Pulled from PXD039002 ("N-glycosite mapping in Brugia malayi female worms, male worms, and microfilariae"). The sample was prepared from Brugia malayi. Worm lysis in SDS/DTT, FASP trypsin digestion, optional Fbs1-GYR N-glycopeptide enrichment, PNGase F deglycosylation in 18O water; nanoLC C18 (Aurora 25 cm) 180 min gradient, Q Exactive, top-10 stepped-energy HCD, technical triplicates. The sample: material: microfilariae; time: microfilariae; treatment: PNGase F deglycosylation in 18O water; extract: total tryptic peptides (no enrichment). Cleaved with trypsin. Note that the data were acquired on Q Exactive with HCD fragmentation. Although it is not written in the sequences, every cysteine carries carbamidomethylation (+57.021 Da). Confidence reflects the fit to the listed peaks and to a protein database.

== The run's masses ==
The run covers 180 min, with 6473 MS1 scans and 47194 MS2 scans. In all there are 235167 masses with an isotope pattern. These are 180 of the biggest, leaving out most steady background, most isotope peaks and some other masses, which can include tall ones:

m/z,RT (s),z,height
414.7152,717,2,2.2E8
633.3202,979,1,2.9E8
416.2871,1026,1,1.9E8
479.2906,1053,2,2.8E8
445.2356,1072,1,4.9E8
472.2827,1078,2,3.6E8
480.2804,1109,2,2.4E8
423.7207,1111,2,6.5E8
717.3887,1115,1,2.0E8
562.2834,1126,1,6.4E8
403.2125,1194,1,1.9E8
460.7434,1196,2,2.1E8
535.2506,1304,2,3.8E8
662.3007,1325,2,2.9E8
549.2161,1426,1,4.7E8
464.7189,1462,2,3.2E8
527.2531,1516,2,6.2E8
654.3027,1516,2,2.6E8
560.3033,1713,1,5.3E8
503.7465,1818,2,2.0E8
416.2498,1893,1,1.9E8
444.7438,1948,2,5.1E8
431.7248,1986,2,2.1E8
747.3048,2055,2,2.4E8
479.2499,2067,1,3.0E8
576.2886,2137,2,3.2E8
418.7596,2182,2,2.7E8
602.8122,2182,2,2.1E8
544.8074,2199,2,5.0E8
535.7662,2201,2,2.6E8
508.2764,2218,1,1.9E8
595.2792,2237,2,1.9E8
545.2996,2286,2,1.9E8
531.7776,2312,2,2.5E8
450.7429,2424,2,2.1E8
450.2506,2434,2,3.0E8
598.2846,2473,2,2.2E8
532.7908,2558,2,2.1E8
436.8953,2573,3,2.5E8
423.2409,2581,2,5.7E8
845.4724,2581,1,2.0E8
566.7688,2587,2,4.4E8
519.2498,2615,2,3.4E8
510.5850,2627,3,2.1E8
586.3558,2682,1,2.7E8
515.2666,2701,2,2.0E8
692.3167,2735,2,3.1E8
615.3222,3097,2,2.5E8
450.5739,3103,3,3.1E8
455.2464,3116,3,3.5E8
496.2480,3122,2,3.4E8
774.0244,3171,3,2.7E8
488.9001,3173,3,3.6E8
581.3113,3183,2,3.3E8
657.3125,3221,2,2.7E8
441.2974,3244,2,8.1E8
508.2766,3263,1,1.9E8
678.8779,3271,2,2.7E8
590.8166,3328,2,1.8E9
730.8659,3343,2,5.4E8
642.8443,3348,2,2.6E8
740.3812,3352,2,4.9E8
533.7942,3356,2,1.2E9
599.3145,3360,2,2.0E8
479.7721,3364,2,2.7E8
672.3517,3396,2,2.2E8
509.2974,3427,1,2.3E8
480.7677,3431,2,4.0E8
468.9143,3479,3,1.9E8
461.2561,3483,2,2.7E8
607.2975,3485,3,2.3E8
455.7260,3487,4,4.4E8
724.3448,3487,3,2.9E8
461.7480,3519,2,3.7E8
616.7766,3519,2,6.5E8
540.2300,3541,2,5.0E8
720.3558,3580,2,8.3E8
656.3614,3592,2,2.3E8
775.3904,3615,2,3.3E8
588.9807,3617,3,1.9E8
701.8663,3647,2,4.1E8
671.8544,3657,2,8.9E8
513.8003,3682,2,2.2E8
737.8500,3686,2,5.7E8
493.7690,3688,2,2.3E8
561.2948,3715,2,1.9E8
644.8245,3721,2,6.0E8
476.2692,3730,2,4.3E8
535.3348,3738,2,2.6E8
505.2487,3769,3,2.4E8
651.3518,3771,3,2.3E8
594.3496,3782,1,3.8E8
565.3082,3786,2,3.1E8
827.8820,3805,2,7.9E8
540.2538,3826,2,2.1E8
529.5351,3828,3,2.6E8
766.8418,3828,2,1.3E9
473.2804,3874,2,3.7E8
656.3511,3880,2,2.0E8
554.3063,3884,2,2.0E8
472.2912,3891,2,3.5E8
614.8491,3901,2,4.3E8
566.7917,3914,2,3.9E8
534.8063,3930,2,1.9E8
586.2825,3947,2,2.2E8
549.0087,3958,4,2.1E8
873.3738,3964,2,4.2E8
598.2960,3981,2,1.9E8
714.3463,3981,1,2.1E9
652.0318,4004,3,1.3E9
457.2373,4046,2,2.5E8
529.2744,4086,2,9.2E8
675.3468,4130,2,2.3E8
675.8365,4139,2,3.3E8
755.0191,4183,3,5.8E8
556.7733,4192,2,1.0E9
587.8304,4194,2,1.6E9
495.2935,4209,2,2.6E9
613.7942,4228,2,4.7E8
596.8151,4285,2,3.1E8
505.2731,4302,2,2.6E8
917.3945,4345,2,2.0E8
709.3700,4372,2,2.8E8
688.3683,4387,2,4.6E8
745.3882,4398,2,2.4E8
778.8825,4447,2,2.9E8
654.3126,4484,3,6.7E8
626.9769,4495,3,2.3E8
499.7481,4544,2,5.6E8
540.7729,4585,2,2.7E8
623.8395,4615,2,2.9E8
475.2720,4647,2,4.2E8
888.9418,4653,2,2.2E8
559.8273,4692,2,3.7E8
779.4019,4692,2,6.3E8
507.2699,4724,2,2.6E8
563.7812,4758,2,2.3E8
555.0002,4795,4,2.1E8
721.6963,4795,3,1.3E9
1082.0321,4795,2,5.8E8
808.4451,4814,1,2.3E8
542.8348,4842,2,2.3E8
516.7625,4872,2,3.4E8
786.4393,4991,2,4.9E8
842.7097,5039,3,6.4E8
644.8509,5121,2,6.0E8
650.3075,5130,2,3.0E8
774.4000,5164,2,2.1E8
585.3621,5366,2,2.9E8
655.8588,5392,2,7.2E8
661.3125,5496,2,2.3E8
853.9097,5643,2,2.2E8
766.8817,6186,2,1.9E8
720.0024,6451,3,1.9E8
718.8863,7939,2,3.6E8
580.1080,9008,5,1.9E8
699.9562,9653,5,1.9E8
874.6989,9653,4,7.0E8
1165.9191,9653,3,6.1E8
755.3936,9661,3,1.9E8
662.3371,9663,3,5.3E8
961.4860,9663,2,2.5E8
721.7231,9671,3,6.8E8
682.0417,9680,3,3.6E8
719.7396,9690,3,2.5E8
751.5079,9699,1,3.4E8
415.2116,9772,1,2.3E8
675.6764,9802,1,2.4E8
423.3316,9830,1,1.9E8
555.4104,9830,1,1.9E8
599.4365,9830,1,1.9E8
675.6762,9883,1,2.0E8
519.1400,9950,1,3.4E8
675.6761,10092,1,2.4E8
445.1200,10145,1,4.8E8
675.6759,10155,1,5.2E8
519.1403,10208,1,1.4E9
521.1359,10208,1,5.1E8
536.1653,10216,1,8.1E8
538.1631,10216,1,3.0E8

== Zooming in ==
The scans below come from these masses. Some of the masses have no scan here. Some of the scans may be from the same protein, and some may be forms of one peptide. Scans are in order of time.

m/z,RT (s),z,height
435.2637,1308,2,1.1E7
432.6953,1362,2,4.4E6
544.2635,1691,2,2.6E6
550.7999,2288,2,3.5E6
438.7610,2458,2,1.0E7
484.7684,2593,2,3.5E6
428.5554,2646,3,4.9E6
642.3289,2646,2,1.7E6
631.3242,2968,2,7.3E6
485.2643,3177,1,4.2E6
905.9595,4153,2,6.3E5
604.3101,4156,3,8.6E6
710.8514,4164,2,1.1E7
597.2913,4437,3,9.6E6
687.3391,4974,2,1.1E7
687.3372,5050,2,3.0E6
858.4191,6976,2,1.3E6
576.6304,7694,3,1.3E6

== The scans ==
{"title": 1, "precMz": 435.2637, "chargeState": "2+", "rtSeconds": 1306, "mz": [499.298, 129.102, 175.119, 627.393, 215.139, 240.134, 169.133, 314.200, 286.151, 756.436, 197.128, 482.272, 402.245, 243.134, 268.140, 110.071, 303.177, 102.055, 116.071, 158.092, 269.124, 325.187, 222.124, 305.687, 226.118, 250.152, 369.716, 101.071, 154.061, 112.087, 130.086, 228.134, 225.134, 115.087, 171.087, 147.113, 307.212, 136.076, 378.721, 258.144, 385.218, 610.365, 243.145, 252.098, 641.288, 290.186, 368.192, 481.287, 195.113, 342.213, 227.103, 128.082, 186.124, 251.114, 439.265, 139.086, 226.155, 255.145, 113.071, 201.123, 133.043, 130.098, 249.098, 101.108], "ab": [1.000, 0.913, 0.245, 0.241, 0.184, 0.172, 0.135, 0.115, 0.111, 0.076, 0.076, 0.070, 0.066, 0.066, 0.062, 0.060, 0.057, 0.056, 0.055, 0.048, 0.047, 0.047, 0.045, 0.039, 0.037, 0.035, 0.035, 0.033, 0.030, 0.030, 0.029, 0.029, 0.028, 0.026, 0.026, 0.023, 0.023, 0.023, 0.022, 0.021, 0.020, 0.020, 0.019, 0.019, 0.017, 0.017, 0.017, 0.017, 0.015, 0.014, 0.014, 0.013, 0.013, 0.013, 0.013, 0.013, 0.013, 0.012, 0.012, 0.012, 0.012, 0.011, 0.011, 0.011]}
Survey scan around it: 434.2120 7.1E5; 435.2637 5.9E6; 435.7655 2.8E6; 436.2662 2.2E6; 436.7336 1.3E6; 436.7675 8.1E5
Call: LEKPVQR 98%
Annotated peaks:
- 101.071: imm(Q)
- 101.108: imm(K)
- 102.055: imm(E)
- 112.087: imm(R-17)
- 158.092: y1-17
- 169.133: internal PV-28
- 175.119: y1
- 197.128: internal PV
- 215.139: a2
- 226.155: internal KP
- 228.134: internal VQ
- 240.134: internal EK-18
- 243.134: b2
- 250.152: y4^2
- 258.144: internal EK
- 286.151: y2-17
- 303.177: y2
- 305.687: y5-17^2
- 314.200: y5^2
- 325.187: internal PVQ
- 369.716: y6-18^2
- 378.721: y6^2
- 385.218: y3-17
- 402.245: y3
- 481.287: y4-18
- 482.272: y4-17
- 499.298: y4
- 610.365: y5-17
- 627.393: y5
- 756.436: y6

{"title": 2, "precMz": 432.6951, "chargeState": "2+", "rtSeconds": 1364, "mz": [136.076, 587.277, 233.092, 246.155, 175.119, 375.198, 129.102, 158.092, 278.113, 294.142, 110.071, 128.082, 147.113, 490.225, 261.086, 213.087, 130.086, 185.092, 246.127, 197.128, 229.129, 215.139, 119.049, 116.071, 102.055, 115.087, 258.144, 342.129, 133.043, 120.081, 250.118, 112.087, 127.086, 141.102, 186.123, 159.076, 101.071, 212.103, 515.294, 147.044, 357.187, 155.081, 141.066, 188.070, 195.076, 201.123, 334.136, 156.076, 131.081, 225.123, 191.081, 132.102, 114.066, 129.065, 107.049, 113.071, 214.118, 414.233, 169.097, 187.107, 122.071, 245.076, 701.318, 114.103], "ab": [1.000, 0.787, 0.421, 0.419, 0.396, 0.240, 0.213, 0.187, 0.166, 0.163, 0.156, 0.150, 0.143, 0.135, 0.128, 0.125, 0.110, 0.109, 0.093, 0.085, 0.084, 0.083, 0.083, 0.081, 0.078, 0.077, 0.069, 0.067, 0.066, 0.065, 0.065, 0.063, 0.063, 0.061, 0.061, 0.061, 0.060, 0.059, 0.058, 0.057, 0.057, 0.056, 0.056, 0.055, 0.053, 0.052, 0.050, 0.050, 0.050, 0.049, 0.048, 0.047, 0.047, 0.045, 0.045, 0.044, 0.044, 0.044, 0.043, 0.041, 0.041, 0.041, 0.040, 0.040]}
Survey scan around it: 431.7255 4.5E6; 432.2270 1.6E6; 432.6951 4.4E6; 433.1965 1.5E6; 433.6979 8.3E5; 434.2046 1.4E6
Call: YNPDEAR 99%
Annotated peaks:
- 102.055: imm(E)
- 112.087: imm(R-17)
- 136.076: imm(Y)
- 158.092: y1-17
- 175.119: y1
- 185.092: internal PD-28
- 212.103: internal NP
- 213.087: internal PD
- 229.129: y2-17
- 245.076: internal DE
- 246.155: y2
- 250.118: a2
- 261.086: b2-17
- 278.113: b2
- 294.142: y5^2
- 342.129: internal PDE
- 357.187: y3-18
- 375.198: y3
- 490.225: y4
- 587.277: y5
- 701.318: y6

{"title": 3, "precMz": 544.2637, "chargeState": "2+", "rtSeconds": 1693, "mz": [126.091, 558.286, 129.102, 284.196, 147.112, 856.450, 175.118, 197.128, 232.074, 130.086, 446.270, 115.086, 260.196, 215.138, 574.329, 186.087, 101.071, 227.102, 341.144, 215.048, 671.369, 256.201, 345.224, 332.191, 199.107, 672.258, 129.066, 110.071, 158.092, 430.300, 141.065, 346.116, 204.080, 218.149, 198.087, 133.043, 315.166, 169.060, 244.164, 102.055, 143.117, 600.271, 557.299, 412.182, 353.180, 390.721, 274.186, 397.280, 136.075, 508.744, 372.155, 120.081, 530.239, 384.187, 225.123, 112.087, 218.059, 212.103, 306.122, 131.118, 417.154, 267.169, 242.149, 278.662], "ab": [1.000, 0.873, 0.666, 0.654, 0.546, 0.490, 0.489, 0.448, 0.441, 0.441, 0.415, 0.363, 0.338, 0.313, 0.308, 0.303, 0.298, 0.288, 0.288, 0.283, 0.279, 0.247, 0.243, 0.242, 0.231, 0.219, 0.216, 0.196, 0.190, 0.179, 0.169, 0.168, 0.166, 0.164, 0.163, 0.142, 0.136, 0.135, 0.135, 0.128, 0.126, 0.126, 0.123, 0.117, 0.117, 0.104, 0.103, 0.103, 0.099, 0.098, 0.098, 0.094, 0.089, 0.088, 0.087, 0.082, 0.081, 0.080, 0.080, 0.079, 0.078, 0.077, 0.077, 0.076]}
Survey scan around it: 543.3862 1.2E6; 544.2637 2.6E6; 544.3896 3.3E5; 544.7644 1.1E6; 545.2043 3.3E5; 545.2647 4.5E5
Call: ACGQLPENAK 99%
Annotated peaks:
- 101.071: imm(Q)
- 102.055: imm(E)
- 129.102: y1-18
- 130.086: y1-17
- 133.043: imm(C(cam))
- 147.112: y1
- 204.080: a2
- 218.149: y2
- 232.074: b2
- 315.166: y3-17
- 332.191: y3
- 341.144: internal PEN
- 346.116: internal CGQ
- 412.182: internal PENA
- 417.154: b4
- 508.744: y9^2
- 530.239: b5
- 558.286: y5
- 671.369: y6
- 856.450: y8

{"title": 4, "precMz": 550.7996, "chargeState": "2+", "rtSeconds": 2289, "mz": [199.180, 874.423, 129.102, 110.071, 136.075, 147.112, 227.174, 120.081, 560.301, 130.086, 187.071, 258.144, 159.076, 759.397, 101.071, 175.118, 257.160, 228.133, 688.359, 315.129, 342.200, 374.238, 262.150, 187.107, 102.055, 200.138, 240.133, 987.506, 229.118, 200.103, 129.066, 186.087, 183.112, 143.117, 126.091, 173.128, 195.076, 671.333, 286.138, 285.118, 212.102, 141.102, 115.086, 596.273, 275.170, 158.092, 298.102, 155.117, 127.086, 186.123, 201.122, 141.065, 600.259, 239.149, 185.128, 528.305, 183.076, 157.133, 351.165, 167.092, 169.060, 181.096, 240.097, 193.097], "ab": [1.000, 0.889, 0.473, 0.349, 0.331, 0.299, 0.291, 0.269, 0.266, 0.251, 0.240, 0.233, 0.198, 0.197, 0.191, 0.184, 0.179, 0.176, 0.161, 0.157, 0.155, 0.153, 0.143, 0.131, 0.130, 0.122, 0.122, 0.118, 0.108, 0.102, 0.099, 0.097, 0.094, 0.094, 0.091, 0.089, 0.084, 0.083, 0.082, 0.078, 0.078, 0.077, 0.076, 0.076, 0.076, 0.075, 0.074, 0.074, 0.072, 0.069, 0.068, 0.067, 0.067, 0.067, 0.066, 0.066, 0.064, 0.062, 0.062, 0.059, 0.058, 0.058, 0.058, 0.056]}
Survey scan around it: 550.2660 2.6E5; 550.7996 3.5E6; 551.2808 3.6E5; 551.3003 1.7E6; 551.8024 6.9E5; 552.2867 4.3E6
Call: LLDAQGEVQK 99%
Annotated peaks:
- 101.071: imm(Q)
- 102.055: imm(E)
- 129.102: y1-18
- 130.086: y1-17
- 147.112: y1
- 158.092: internal QG-28
- 159.076: internal DA-28
- 186.087: internal QG
- 187.071: internal DA
- 199.180: a2
- 200.103: internal AQ
- 200.138: internal VQ-28
- 201.122: internal LD-28
- 227.174: b2
- 228.133: internal VQ
- 229.118: internal LD
- 257.160: y2-18
- 258.144: y2-17
- 275.170: y2
- 286.138: internal GEV
- 315.129: internal DAQ
- 342.200: b3
- 374.238: y3
- 560.301: y5
- 671.333: y6-17
- 688.359: y6
- 759.397: y7
- 874.423: y8
- 987.506: y9

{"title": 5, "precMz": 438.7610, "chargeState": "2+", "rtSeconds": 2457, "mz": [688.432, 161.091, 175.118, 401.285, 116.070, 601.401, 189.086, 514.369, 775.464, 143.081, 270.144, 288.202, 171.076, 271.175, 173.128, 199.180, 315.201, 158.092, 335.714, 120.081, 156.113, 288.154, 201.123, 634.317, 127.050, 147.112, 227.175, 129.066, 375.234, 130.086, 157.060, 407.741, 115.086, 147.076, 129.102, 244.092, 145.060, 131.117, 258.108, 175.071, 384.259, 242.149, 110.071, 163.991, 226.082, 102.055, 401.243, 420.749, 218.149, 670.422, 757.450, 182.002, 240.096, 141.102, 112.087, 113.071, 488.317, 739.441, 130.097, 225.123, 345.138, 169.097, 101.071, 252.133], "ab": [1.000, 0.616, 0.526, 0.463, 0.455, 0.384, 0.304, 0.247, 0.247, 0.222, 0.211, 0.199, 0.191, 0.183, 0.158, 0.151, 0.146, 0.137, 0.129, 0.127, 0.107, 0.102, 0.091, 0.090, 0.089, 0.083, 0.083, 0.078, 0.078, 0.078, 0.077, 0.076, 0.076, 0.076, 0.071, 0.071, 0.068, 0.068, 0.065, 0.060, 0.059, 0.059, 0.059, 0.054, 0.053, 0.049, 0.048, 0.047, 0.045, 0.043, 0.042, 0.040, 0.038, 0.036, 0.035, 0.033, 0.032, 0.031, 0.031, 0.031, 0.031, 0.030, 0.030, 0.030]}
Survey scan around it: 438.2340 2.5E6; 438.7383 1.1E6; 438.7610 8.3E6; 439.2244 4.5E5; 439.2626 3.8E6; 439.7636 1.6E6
Call: TSSSIILR 99%
Annotated peaks:
- 112.087: imm(R-17)
- 147.076: internal SS-28
- 157.060: internal SS-18
- 158.092: y1-17
- 161.091: a2
- 171.076: b2-18
- 173.128: internal SI-28
- 175.071: internal SS
- 175.118: y1
- 189.086: b2
- 199.180: internal II-28
- 201.123: internal SI
- 227.175: internal II
- 258.108: b3-18
- 270.144: internal SSI-18
- 271.175: y2-17
- 288.154: internal SSI
- 288.202: y2
- 335.714: y6-18^2
- 345.138: b4-18
- 384.259: y3-17
- 401.285: y3
- 514.369: y4
- 601.401: y5
- 670.422: y6-18
- 688.432: y6
- 757.450: y7-18
- 775.464: y7

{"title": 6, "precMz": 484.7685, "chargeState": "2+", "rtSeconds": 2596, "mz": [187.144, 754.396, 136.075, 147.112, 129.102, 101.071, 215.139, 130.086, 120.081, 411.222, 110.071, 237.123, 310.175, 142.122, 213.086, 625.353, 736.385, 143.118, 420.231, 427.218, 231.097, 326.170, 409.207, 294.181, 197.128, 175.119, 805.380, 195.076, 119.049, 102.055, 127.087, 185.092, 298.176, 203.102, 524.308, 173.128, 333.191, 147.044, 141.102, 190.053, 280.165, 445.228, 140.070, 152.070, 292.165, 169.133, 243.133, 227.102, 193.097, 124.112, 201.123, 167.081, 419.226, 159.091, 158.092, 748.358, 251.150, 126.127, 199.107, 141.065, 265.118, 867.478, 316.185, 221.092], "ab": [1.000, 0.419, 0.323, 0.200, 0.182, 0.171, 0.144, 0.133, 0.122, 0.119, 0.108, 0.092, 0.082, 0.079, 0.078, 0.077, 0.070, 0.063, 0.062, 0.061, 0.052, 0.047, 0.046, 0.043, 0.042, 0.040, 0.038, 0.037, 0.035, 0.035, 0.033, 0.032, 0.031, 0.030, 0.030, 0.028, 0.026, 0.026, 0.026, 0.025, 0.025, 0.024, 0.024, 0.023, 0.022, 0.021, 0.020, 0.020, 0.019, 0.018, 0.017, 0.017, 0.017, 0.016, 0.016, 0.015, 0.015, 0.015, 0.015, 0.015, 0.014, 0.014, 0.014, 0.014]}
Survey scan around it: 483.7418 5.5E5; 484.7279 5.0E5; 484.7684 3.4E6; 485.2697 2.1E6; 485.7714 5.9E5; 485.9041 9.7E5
Call: TIETITYK 99%
Annotated peaks:
- 102.055: imm(E)
- 129.102: y1-18
- 130.086: y1-17
- 136.075: imm(Y)
- 147.112: y1
- 187.144: a2
- 197.128: b2-18
- 203.102: internal ET-28
- 213.086: internal ET-18
- 215.139: b2
- 231.097: internal ET
- 237.123: internal TY-28
- 243.133: internal IE
- 265.118: internal TY
- 292.165: y2-18
- 310.175: y2
- 316.185: a3
- 326.170: b3-18
- 411.222: y3
- 427.218: b4-18
- 445.228: b4
- 524.308: y4
- 625.353: y5
- 736.385: y6-18
- 754.396: y6
- 867.478: y7

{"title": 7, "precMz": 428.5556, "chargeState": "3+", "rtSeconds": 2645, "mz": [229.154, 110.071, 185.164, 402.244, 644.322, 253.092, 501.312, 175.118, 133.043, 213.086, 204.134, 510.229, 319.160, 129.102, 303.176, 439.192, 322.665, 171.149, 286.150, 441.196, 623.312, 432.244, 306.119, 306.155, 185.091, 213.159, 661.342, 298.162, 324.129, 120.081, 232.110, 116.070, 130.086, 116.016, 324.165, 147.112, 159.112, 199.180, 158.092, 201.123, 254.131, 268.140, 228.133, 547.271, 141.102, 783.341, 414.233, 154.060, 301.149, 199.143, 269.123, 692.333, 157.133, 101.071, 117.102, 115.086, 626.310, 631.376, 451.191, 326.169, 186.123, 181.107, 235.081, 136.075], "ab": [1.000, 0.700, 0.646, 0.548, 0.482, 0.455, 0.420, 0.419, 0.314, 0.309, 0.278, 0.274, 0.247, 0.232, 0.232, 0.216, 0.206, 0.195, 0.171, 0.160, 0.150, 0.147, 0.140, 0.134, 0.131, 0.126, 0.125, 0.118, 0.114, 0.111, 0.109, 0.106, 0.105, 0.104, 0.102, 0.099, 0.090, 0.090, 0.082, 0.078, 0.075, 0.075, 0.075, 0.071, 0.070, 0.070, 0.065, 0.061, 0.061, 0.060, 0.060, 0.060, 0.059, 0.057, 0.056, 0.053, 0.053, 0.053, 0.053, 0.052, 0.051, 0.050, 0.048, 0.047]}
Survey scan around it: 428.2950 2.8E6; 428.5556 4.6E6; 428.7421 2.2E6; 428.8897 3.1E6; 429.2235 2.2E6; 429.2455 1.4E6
Call: SVHDALCVVQR 99%
Annotated peaks:
- 101.071: imm(Q)
- 110.071: imm(H)
- 133.043: imm(C(cam))
- 158.092: y1-17
- 159.112: a2
- 175.118: y1
- 286.150: y2-17
- 303.176: y2
- 306.155: b3-18
- 322.665: y5-17^2
- 324.129: internal HDA
- 324.165: b3
- 402.244: y3
- 439.192: b4
- 501.312: y4
- 510.229: b5
- 623.312: b6
- 644.322: y5-17
- 661.342: y5
- 783.341: b7

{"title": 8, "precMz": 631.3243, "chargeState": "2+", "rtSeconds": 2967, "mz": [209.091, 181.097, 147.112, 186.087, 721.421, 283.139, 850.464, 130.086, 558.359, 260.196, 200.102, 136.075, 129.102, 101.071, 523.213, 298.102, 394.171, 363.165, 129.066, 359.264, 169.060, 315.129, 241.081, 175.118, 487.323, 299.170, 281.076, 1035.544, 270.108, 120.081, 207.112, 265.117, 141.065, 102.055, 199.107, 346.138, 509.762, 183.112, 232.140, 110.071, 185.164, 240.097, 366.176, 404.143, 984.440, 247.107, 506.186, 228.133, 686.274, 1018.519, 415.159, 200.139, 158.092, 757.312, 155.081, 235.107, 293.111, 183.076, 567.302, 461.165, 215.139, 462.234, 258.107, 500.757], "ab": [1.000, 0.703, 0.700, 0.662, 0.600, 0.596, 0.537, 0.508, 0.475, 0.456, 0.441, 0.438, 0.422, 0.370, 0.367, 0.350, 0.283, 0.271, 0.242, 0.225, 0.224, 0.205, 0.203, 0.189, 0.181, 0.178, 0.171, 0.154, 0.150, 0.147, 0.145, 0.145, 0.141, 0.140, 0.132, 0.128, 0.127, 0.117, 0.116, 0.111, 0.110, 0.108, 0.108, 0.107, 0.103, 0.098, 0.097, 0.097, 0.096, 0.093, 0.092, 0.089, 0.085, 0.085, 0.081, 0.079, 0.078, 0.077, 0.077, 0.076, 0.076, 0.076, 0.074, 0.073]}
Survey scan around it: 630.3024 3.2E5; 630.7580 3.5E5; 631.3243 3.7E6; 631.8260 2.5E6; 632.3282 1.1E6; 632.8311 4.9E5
Call: EPGQEYAQVIK 99%
Annotated peaks:
- 101.071: imm(Q)
- 102.055: a1
- 129.102: y1-18
- 130.086: y1-17
- 136.075: imm(Y)
- 147.112: y1
- 155.081: internal PG
- 158.092: internal GQ-28
- 186.087: internal GQ
- 199.107: a2
- 200.102: internal AQ
- 200.139: internal QV-28
- 207.112: internal YA-28
- 209.091: b2-18
- 228.133: internal QV
- 235.107: internal YA
- 240.097: internal QE-18
- 258.107: internal QE
- 260.196: y2
- 265.117: internal EY-28
- 283.139: internal PGQ
- 293.111: internal EY
- 299.170: internal AQV
- 315.129: internal GQE
- 359.264: y3
- 363.165: internal YAQ
- 394.171: b4-18
- 462.234: internal YAQV
- 487.323: y4
- 509.762: y9-17^2
- 523.213: b5-18
- 558.359: y5
- 686.274: b6-18
- 721.421: y6
- 757.312: b7-18
- 850.464: y7
- 984.440: b9-18
- 1018.519: y9-17
- 1035.544: y9

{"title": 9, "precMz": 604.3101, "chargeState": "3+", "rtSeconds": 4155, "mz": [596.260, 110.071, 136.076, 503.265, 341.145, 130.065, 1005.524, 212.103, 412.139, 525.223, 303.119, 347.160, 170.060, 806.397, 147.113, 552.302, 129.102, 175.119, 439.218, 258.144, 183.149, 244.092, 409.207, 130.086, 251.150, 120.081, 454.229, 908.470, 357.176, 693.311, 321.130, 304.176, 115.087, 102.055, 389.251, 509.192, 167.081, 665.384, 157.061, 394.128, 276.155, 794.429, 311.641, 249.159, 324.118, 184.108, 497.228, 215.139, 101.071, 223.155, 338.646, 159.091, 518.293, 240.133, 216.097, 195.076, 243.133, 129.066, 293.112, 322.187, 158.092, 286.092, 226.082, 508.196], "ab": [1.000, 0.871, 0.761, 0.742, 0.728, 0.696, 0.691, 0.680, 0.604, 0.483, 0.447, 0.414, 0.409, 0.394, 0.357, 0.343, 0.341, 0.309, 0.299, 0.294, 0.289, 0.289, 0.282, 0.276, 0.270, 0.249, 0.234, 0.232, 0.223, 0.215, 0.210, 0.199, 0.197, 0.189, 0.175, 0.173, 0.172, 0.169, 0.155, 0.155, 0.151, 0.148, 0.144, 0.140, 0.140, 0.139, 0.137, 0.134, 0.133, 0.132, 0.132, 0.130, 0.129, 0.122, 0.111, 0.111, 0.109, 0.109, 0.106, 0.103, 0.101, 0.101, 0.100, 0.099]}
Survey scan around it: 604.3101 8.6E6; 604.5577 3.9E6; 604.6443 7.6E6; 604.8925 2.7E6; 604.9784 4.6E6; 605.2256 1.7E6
Call: NCHLAPIPNEILYEK 99%
Annotated peaks:
- 102.055: imm(E)
- 110.071: imm(H)
- 129.102: y1-18
- 130.086: y1-17
- 136.076: imm(Y)
- 147.113: y1
- 184.108: internal PN-28
- 212.103: internal PN
- 215.139: internal EI-28
- 216.097: internal NE-28
- 223.155: internal HL-28
- 226.082: internal NE-18
- 243.133: internal EI
- 244.092: internal NE
- 251.150: internal HL
- 258.144: y2-18
- 276.155: y2
- 293.112: internal YE
- 322.187: internal HLA
- 338.646: b6-17^2
- 341.145: internal PNE
- 347.160: b6^2
- 357.176: internal NEI
- 394.128: b3-18
- 412.139: b3
- 439.218: y3
- 454.229: internal IPNE
- 497.228: a4
- 503.265: y8^2
- 508.196: b4-17
- 525.223: b4
- 552.302: y4
- 596.260: b5
- 665.384: y5
- 693.311: b6
- 794.429: y6
- 806.397: b7
- 908.470: y7
- 1005.524: y8

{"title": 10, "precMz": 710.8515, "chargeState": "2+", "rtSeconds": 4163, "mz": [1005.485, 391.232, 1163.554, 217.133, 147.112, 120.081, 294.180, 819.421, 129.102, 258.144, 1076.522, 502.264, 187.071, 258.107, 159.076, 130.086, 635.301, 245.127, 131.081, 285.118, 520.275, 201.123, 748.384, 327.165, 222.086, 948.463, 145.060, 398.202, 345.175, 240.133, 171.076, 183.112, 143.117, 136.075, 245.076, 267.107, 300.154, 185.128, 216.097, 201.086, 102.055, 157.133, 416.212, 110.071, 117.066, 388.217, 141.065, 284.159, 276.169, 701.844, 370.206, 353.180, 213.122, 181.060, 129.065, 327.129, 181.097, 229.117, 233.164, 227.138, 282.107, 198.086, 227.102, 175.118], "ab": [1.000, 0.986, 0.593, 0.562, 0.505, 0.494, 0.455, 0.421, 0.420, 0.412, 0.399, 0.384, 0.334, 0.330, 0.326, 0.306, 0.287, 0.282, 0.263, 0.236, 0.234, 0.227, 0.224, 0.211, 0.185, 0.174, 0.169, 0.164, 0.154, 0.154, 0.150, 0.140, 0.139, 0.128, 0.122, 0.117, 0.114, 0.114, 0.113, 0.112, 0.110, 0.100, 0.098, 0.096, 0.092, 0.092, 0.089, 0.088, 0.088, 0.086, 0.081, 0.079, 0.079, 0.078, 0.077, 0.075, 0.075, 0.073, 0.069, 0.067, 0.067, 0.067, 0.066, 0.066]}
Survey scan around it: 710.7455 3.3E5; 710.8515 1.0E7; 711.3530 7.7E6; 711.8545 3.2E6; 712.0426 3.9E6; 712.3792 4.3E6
Call: SGISAGEALDEPFK 99%
Annotated peaks:
- 102.055: imm(E)
- 117.066: a2
- 120.081: imm(F)
- 129.065: internal AG
- 129.102: y1-18
- 130.086: y1-17
- 131.081: internal SA-28
- 141.065: internal SA-18
- 145.060: b2
- 147.112: y1
- 157.133: internal AL-28
- 159.076: internal SA
- 183.112: internal IS-18
- 185.128: internal AL
- 187.071: internal GE
- 198.086: internal SAG-18
- 201.086: internal EA
- 201.123: internal IS
- 216.097: internal SAG
- 217.133: internal PF-28
- 227.102: internal EP
- 229.117: internal LD
- 240.133: b3-18
- 245.076: internal DE
- 245.127: internal PF
- 258.107: internal AGE
- 258.144: b3
- 276.169: y2-18
- 294.180: y2
- 300.154: internal ALD
- 327.165: b4-18
- 345.175: b4
- 388.217: a5
- 391.232: y3
- 398.202: b5-18
- 416.212: b5
- 502.264: y4-18
- 520.275: y4
- 635.301: y5
- 701.844: precursor-18^2
- 748.384: y6
- 819.421: y7
- 948.463: y8
- 1005.485: y9
- 1076.522: y10
- 1163.554: y11

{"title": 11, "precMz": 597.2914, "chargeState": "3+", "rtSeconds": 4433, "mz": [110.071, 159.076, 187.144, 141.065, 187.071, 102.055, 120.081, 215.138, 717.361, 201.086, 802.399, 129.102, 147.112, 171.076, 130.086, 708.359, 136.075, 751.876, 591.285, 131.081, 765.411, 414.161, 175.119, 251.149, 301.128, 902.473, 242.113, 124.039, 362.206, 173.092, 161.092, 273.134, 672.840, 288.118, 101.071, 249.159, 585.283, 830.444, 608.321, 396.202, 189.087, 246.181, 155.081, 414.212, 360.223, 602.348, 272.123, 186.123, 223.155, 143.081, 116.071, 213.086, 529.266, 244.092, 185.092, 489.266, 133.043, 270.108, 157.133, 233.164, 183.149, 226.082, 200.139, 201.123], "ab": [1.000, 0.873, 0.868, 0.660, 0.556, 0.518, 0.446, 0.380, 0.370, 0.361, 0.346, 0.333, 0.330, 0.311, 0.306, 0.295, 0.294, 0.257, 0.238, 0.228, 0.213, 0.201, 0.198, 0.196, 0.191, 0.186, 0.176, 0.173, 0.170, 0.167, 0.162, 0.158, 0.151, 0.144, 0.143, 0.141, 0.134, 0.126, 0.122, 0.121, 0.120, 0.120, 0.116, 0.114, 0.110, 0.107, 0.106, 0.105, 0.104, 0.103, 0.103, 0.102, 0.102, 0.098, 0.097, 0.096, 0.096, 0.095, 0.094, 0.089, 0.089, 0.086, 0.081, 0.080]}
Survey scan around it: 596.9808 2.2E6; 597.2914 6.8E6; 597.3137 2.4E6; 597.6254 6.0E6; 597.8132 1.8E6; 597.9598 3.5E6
Call: GETSAEAELHYLENVK 99%
Annotated peaks:
- 102.055: imm(E)
- 110.071: imm(H)
- 129.102: y1-18
- 130.086: y1-17
- 136.075: imm(Y)
- 147.112: y1
- 159.076: a2
- 187.071: b2
- 246.181: y2
- 270.108: b3-18
- 272.123: internal AEA
- 288.118: b3
- 360.223: y3
- 414.212: internal LHY
- 489.266: y4
- 591.285: precursor-18^3
- 602.348: y5
- 608.321: y10^2
- 672.840: y11^2
- 708.359: y12^2
- 751.876: y13^2
- 765.411: y6
- 802.399: y14^2
- 902.473: y7

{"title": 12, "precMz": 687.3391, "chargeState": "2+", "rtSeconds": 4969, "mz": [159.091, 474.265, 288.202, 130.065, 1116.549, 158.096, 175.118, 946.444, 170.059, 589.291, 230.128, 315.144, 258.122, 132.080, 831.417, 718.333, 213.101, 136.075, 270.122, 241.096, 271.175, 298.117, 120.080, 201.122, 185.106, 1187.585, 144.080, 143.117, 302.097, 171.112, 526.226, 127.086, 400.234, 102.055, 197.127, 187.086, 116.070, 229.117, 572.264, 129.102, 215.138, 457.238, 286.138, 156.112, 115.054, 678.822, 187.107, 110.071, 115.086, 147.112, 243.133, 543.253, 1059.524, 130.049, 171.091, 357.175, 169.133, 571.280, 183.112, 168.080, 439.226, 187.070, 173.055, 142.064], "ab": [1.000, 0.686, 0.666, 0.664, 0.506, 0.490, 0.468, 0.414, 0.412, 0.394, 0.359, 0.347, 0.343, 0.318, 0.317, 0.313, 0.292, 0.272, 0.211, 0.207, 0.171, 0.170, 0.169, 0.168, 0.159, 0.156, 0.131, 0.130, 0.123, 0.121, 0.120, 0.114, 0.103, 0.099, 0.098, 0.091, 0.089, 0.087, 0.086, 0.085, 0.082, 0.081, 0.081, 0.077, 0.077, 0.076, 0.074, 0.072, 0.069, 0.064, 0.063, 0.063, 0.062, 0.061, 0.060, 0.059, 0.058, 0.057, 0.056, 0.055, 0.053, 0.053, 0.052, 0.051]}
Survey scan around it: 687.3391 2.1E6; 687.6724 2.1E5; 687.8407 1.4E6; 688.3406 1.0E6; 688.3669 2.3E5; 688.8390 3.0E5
Call: WAGLDLEN[+0.9840]GEIR 99%
Annotated peaks:
- 102.055: imm(E)
- 143.117: internal GL-28
- 159.091: imm(W)
- 171.112: internal GL
- 173.055: internal N[+0.9840]G
- 175.118: y1
- 187.070: internal GE
- 201.122: internal LD-28
- 215.138: internal LE-28
- 229.117: internal LD
- 230.128: a2
- 243.133: internal LE
- 258.122: b2
- 271.175: y2-17
- 286.138: internal GLD
- 288.202: y2
- 302.097: internal EN[+0.9840]G
- 315.144: b3
- 357.175: internal AGLD
- 457.238: y4-17
- 474.265: y4
- 543.253: b5
- 571.280: y5-18
- 572.264: y5-17
- 589.291: y5
- 678.822: precursor-17^2
- 718.333: y6
- 831.417: y7
- 946.444: y8
- 1059.524: y9
- 1116.549: y10
- 1187.585: y11

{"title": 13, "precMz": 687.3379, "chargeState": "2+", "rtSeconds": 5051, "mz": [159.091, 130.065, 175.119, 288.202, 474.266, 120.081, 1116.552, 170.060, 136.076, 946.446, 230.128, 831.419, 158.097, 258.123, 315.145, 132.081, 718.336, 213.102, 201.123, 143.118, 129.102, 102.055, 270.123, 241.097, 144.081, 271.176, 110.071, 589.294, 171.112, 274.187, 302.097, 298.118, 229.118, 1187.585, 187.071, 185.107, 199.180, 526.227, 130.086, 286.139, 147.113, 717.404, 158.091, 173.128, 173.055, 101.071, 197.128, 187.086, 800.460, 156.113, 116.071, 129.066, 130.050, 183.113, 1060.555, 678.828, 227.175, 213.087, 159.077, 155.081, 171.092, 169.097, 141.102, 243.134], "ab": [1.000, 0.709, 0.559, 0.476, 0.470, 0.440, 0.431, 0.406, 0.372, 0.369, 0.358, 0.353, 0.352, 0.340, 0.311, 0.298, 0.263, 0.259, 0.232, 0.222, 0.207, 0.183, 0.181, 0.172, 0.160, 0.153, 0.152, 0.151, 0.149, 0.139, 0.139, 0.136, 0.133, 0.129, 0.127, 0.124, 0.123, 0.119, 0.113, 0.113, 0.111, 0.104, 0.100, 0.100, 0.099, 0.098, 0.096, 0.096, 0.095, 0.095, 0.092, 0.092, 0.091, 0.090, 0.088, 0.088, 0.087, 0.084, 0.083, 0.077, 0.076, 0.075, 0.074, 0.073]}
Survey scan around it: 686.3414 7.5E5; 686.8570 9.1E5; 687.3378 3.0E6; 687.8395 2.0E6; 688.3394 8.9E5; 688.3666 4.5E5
The same precursor as scan 12. Shared peaks include scan 12's y2, y4, y5, y6, y7, y8, y10 and y11.
Call: WAGLDLEN[+0.9840]GEIR 99%
Annotated peaks:
- 101.071: internal AG-28
- 102.055: imm(E)
- 129.066: internal AG
- 143.118: internal GL-28
- 158.091: y1-17
- 159.077: internal GE-28
- 159.091: imm(W)
- 171.112: internal GL
- 173.055: internal N[+0.9840]G
- 175.119: y1
- 187.071: internal GE
- 201.123: internal LD-28
- 229.118: internal LD
- 230.128: a2
- 243.134: internal LE
- 258.123: b2
- 271.176: y2-17
- 286.139: internal GLD
- 288.202: y2
- 302.097: internal EN[+0.9840]G
- 315.145: b3
- 474.266: y4
- 589.294: y5
- 678.828: precursor-17^2
- 718.336: y6
- 831.419: y7
- 946.446: y8
- 1116.552: y10
- 1187.585: y11

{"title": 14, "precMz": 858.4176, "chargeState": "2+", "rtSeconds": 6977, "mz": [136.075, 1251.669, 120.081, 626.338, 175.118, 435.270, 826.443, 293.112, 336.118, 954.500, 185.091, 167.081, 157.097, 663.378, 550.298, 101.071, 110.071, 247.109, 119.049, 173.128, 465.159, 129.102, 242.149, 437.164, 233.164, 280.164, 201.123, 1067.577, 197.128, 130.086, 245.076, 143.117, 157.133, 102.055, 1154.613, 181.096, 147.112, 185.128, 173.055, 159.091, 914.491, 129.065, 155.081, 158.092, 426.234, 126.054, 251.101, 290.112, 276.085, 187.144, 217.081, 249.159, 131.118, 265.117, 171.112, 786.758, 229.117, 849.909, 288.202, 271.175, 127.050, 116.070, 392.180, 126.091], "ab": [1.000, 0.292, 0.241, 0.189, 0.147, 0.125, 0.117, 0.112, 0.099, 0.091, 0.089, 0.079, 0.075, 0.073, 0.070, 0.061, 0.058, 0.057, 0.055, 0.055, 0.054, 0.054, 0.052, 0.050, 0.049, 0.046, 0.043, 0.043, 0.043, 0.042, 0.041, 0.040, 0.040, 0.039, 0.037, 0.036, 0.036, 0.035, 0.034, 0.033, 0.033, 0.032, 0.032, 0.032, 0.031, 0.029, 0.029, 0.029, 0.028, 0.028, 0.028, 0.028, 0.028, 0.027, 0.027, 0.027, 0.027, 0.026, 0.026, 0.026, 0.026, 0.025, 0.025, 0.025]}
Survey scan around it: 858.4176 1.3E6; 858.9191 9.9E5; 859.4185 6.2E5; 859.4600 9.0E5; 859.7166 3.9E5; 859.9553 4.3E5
Call: GDYEPSLQYIDFLR 99%
Annotated peaks:
- 101.071: imm(Q)
- 102.055: imm(E)
- 120.081: imm(F)
- 136.075: imm(Y)
- 157.097: internal PS-28
- 158.092: y1-17
- 167.081: internal PS-18
- 173.055: b2
- 173.128: internal SL-28
- 175.118: y1
- 185.091: internal PS
- 201.123: internal SL
- 229.117: internal ID
- 242.149: internal LQ
- 265.117: internal YE-28
- 271.175: y2-17
- 288.202: y2
- 293.112: internal YE
- 336.118: b3
- 392.180: internal YID
- 426.234: internal PSLQ
- 435.270: y3
- 437.164: a4
- 465.159: b4
- 550.298: y4
- 626.338: y10^2
- 663.378: y5
- 826.443: y6
- 954.500: y7
- 1067.577: y8
- 1154.613: y9
- 1251.669: y10

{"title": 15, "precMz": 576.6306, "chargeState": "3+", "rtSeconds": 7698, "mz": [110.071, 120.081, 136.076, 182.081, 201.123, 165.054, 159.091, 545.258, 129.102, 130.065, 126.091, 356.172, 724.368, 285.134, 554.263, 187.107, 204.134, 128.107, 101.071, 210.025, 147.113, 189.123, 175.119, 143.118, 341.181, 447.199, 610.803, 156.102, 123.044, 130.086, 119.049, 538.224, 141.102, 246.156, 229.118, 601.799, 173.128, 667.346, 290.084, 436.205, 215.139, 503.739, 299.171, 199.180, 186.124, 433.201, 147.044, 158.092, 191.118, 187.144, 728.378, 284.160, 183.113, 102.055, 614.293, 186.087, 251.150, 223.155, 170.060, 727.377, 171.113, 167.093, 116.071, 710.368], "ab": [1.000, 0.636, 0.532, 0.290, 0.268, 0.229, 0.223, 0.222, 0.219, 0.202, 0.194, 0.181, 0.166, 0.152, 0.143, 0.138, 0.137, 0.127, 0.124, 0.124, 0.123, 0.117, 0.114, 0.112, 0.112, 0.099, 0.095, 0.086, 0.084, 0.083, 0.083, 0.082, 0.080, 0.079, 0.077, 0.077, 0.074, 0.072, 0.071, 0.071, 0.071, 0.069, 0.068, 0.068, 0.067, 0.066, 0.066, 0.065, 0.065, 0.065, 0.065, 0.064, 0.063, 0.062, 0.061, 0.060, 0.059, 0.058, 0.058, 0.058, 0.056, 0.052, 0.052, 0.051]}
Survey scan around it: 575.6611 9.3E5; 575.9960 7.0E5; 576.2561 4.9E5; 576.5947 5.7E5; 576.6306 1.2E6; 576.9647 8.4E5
Call: no peptide assigned

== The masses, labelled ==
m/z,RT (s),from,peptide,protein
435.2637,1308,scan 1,LEKPVQR,Bma-cct-1
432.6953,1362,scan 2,YNPDEAR,Bma-eif-1.A
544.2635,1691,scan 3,ACGQLPENAK,Bma-eif-1.A
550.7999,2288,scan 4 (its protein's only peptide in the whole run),LLDAQGEVQK,Selenoprotein F (A0A0I9N4I2) (rests on one peptide)
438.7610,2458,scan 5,TSSSIILR,Bma-cct-1
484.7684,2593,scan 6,TIETITYK,Bma-frm-1
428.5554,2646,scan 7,SVHDALCVVQR,Bma-cct-1
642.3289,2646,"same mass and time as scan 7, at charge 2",SVHDALCVVQR,Bma-cct-1
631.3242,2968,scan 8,EPGQEYAQVIK,Bma-eif-1.A
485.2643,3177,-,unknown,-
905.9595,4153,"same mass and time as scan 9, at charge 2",NCHLAPIPNEILYEK,Bma-frm-1
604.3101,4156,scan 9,NCHLAPIPNEILYEK,Bma-frm-1
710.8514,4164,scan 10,SGISAGEALDEPFK,Bma-frm-1
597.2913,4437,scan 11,GETSAEAELHYLENVK,Bma-frm-1
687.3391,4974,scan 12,WAGLDLEN[+0.9840]GEIR,Bma-cct-1
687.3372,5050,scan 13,WAGLDLEN[+0.9840]GEIR,Bma-cct-1
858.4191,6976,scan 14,GDYEPSLQYIDFLR,Bma-frm-1
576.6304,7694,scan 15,unknown,-

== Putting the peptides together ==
- Scans 1, 5, 7, 12 and 13: 4 peptides of T-complex protein 1 subunit alpha (Bma-cct-1, A0A0K0JJG4). These scans cover residues 375-382, 395-405, 489-500 and 537-543 of its 552 residues.
- Scans 2, 3 and 8: 3 peptides of Eukaryotic translation initiation factor 4C (Bma-eif-1.A, A0A7I4KJV7). These scans cover residues 30-40, 95-101 and 105-114 of its 205 residues.
- Scans 6, 9, 10, 11 and 14: 5 peptides of Moesin/ezrin/radixin homolog 1 (Bma-frm-1, A0A4E9FQZ8). These scans cover residues 148-176, 186-201, 1989-2002 and 2249-2256 of its 2312 residues.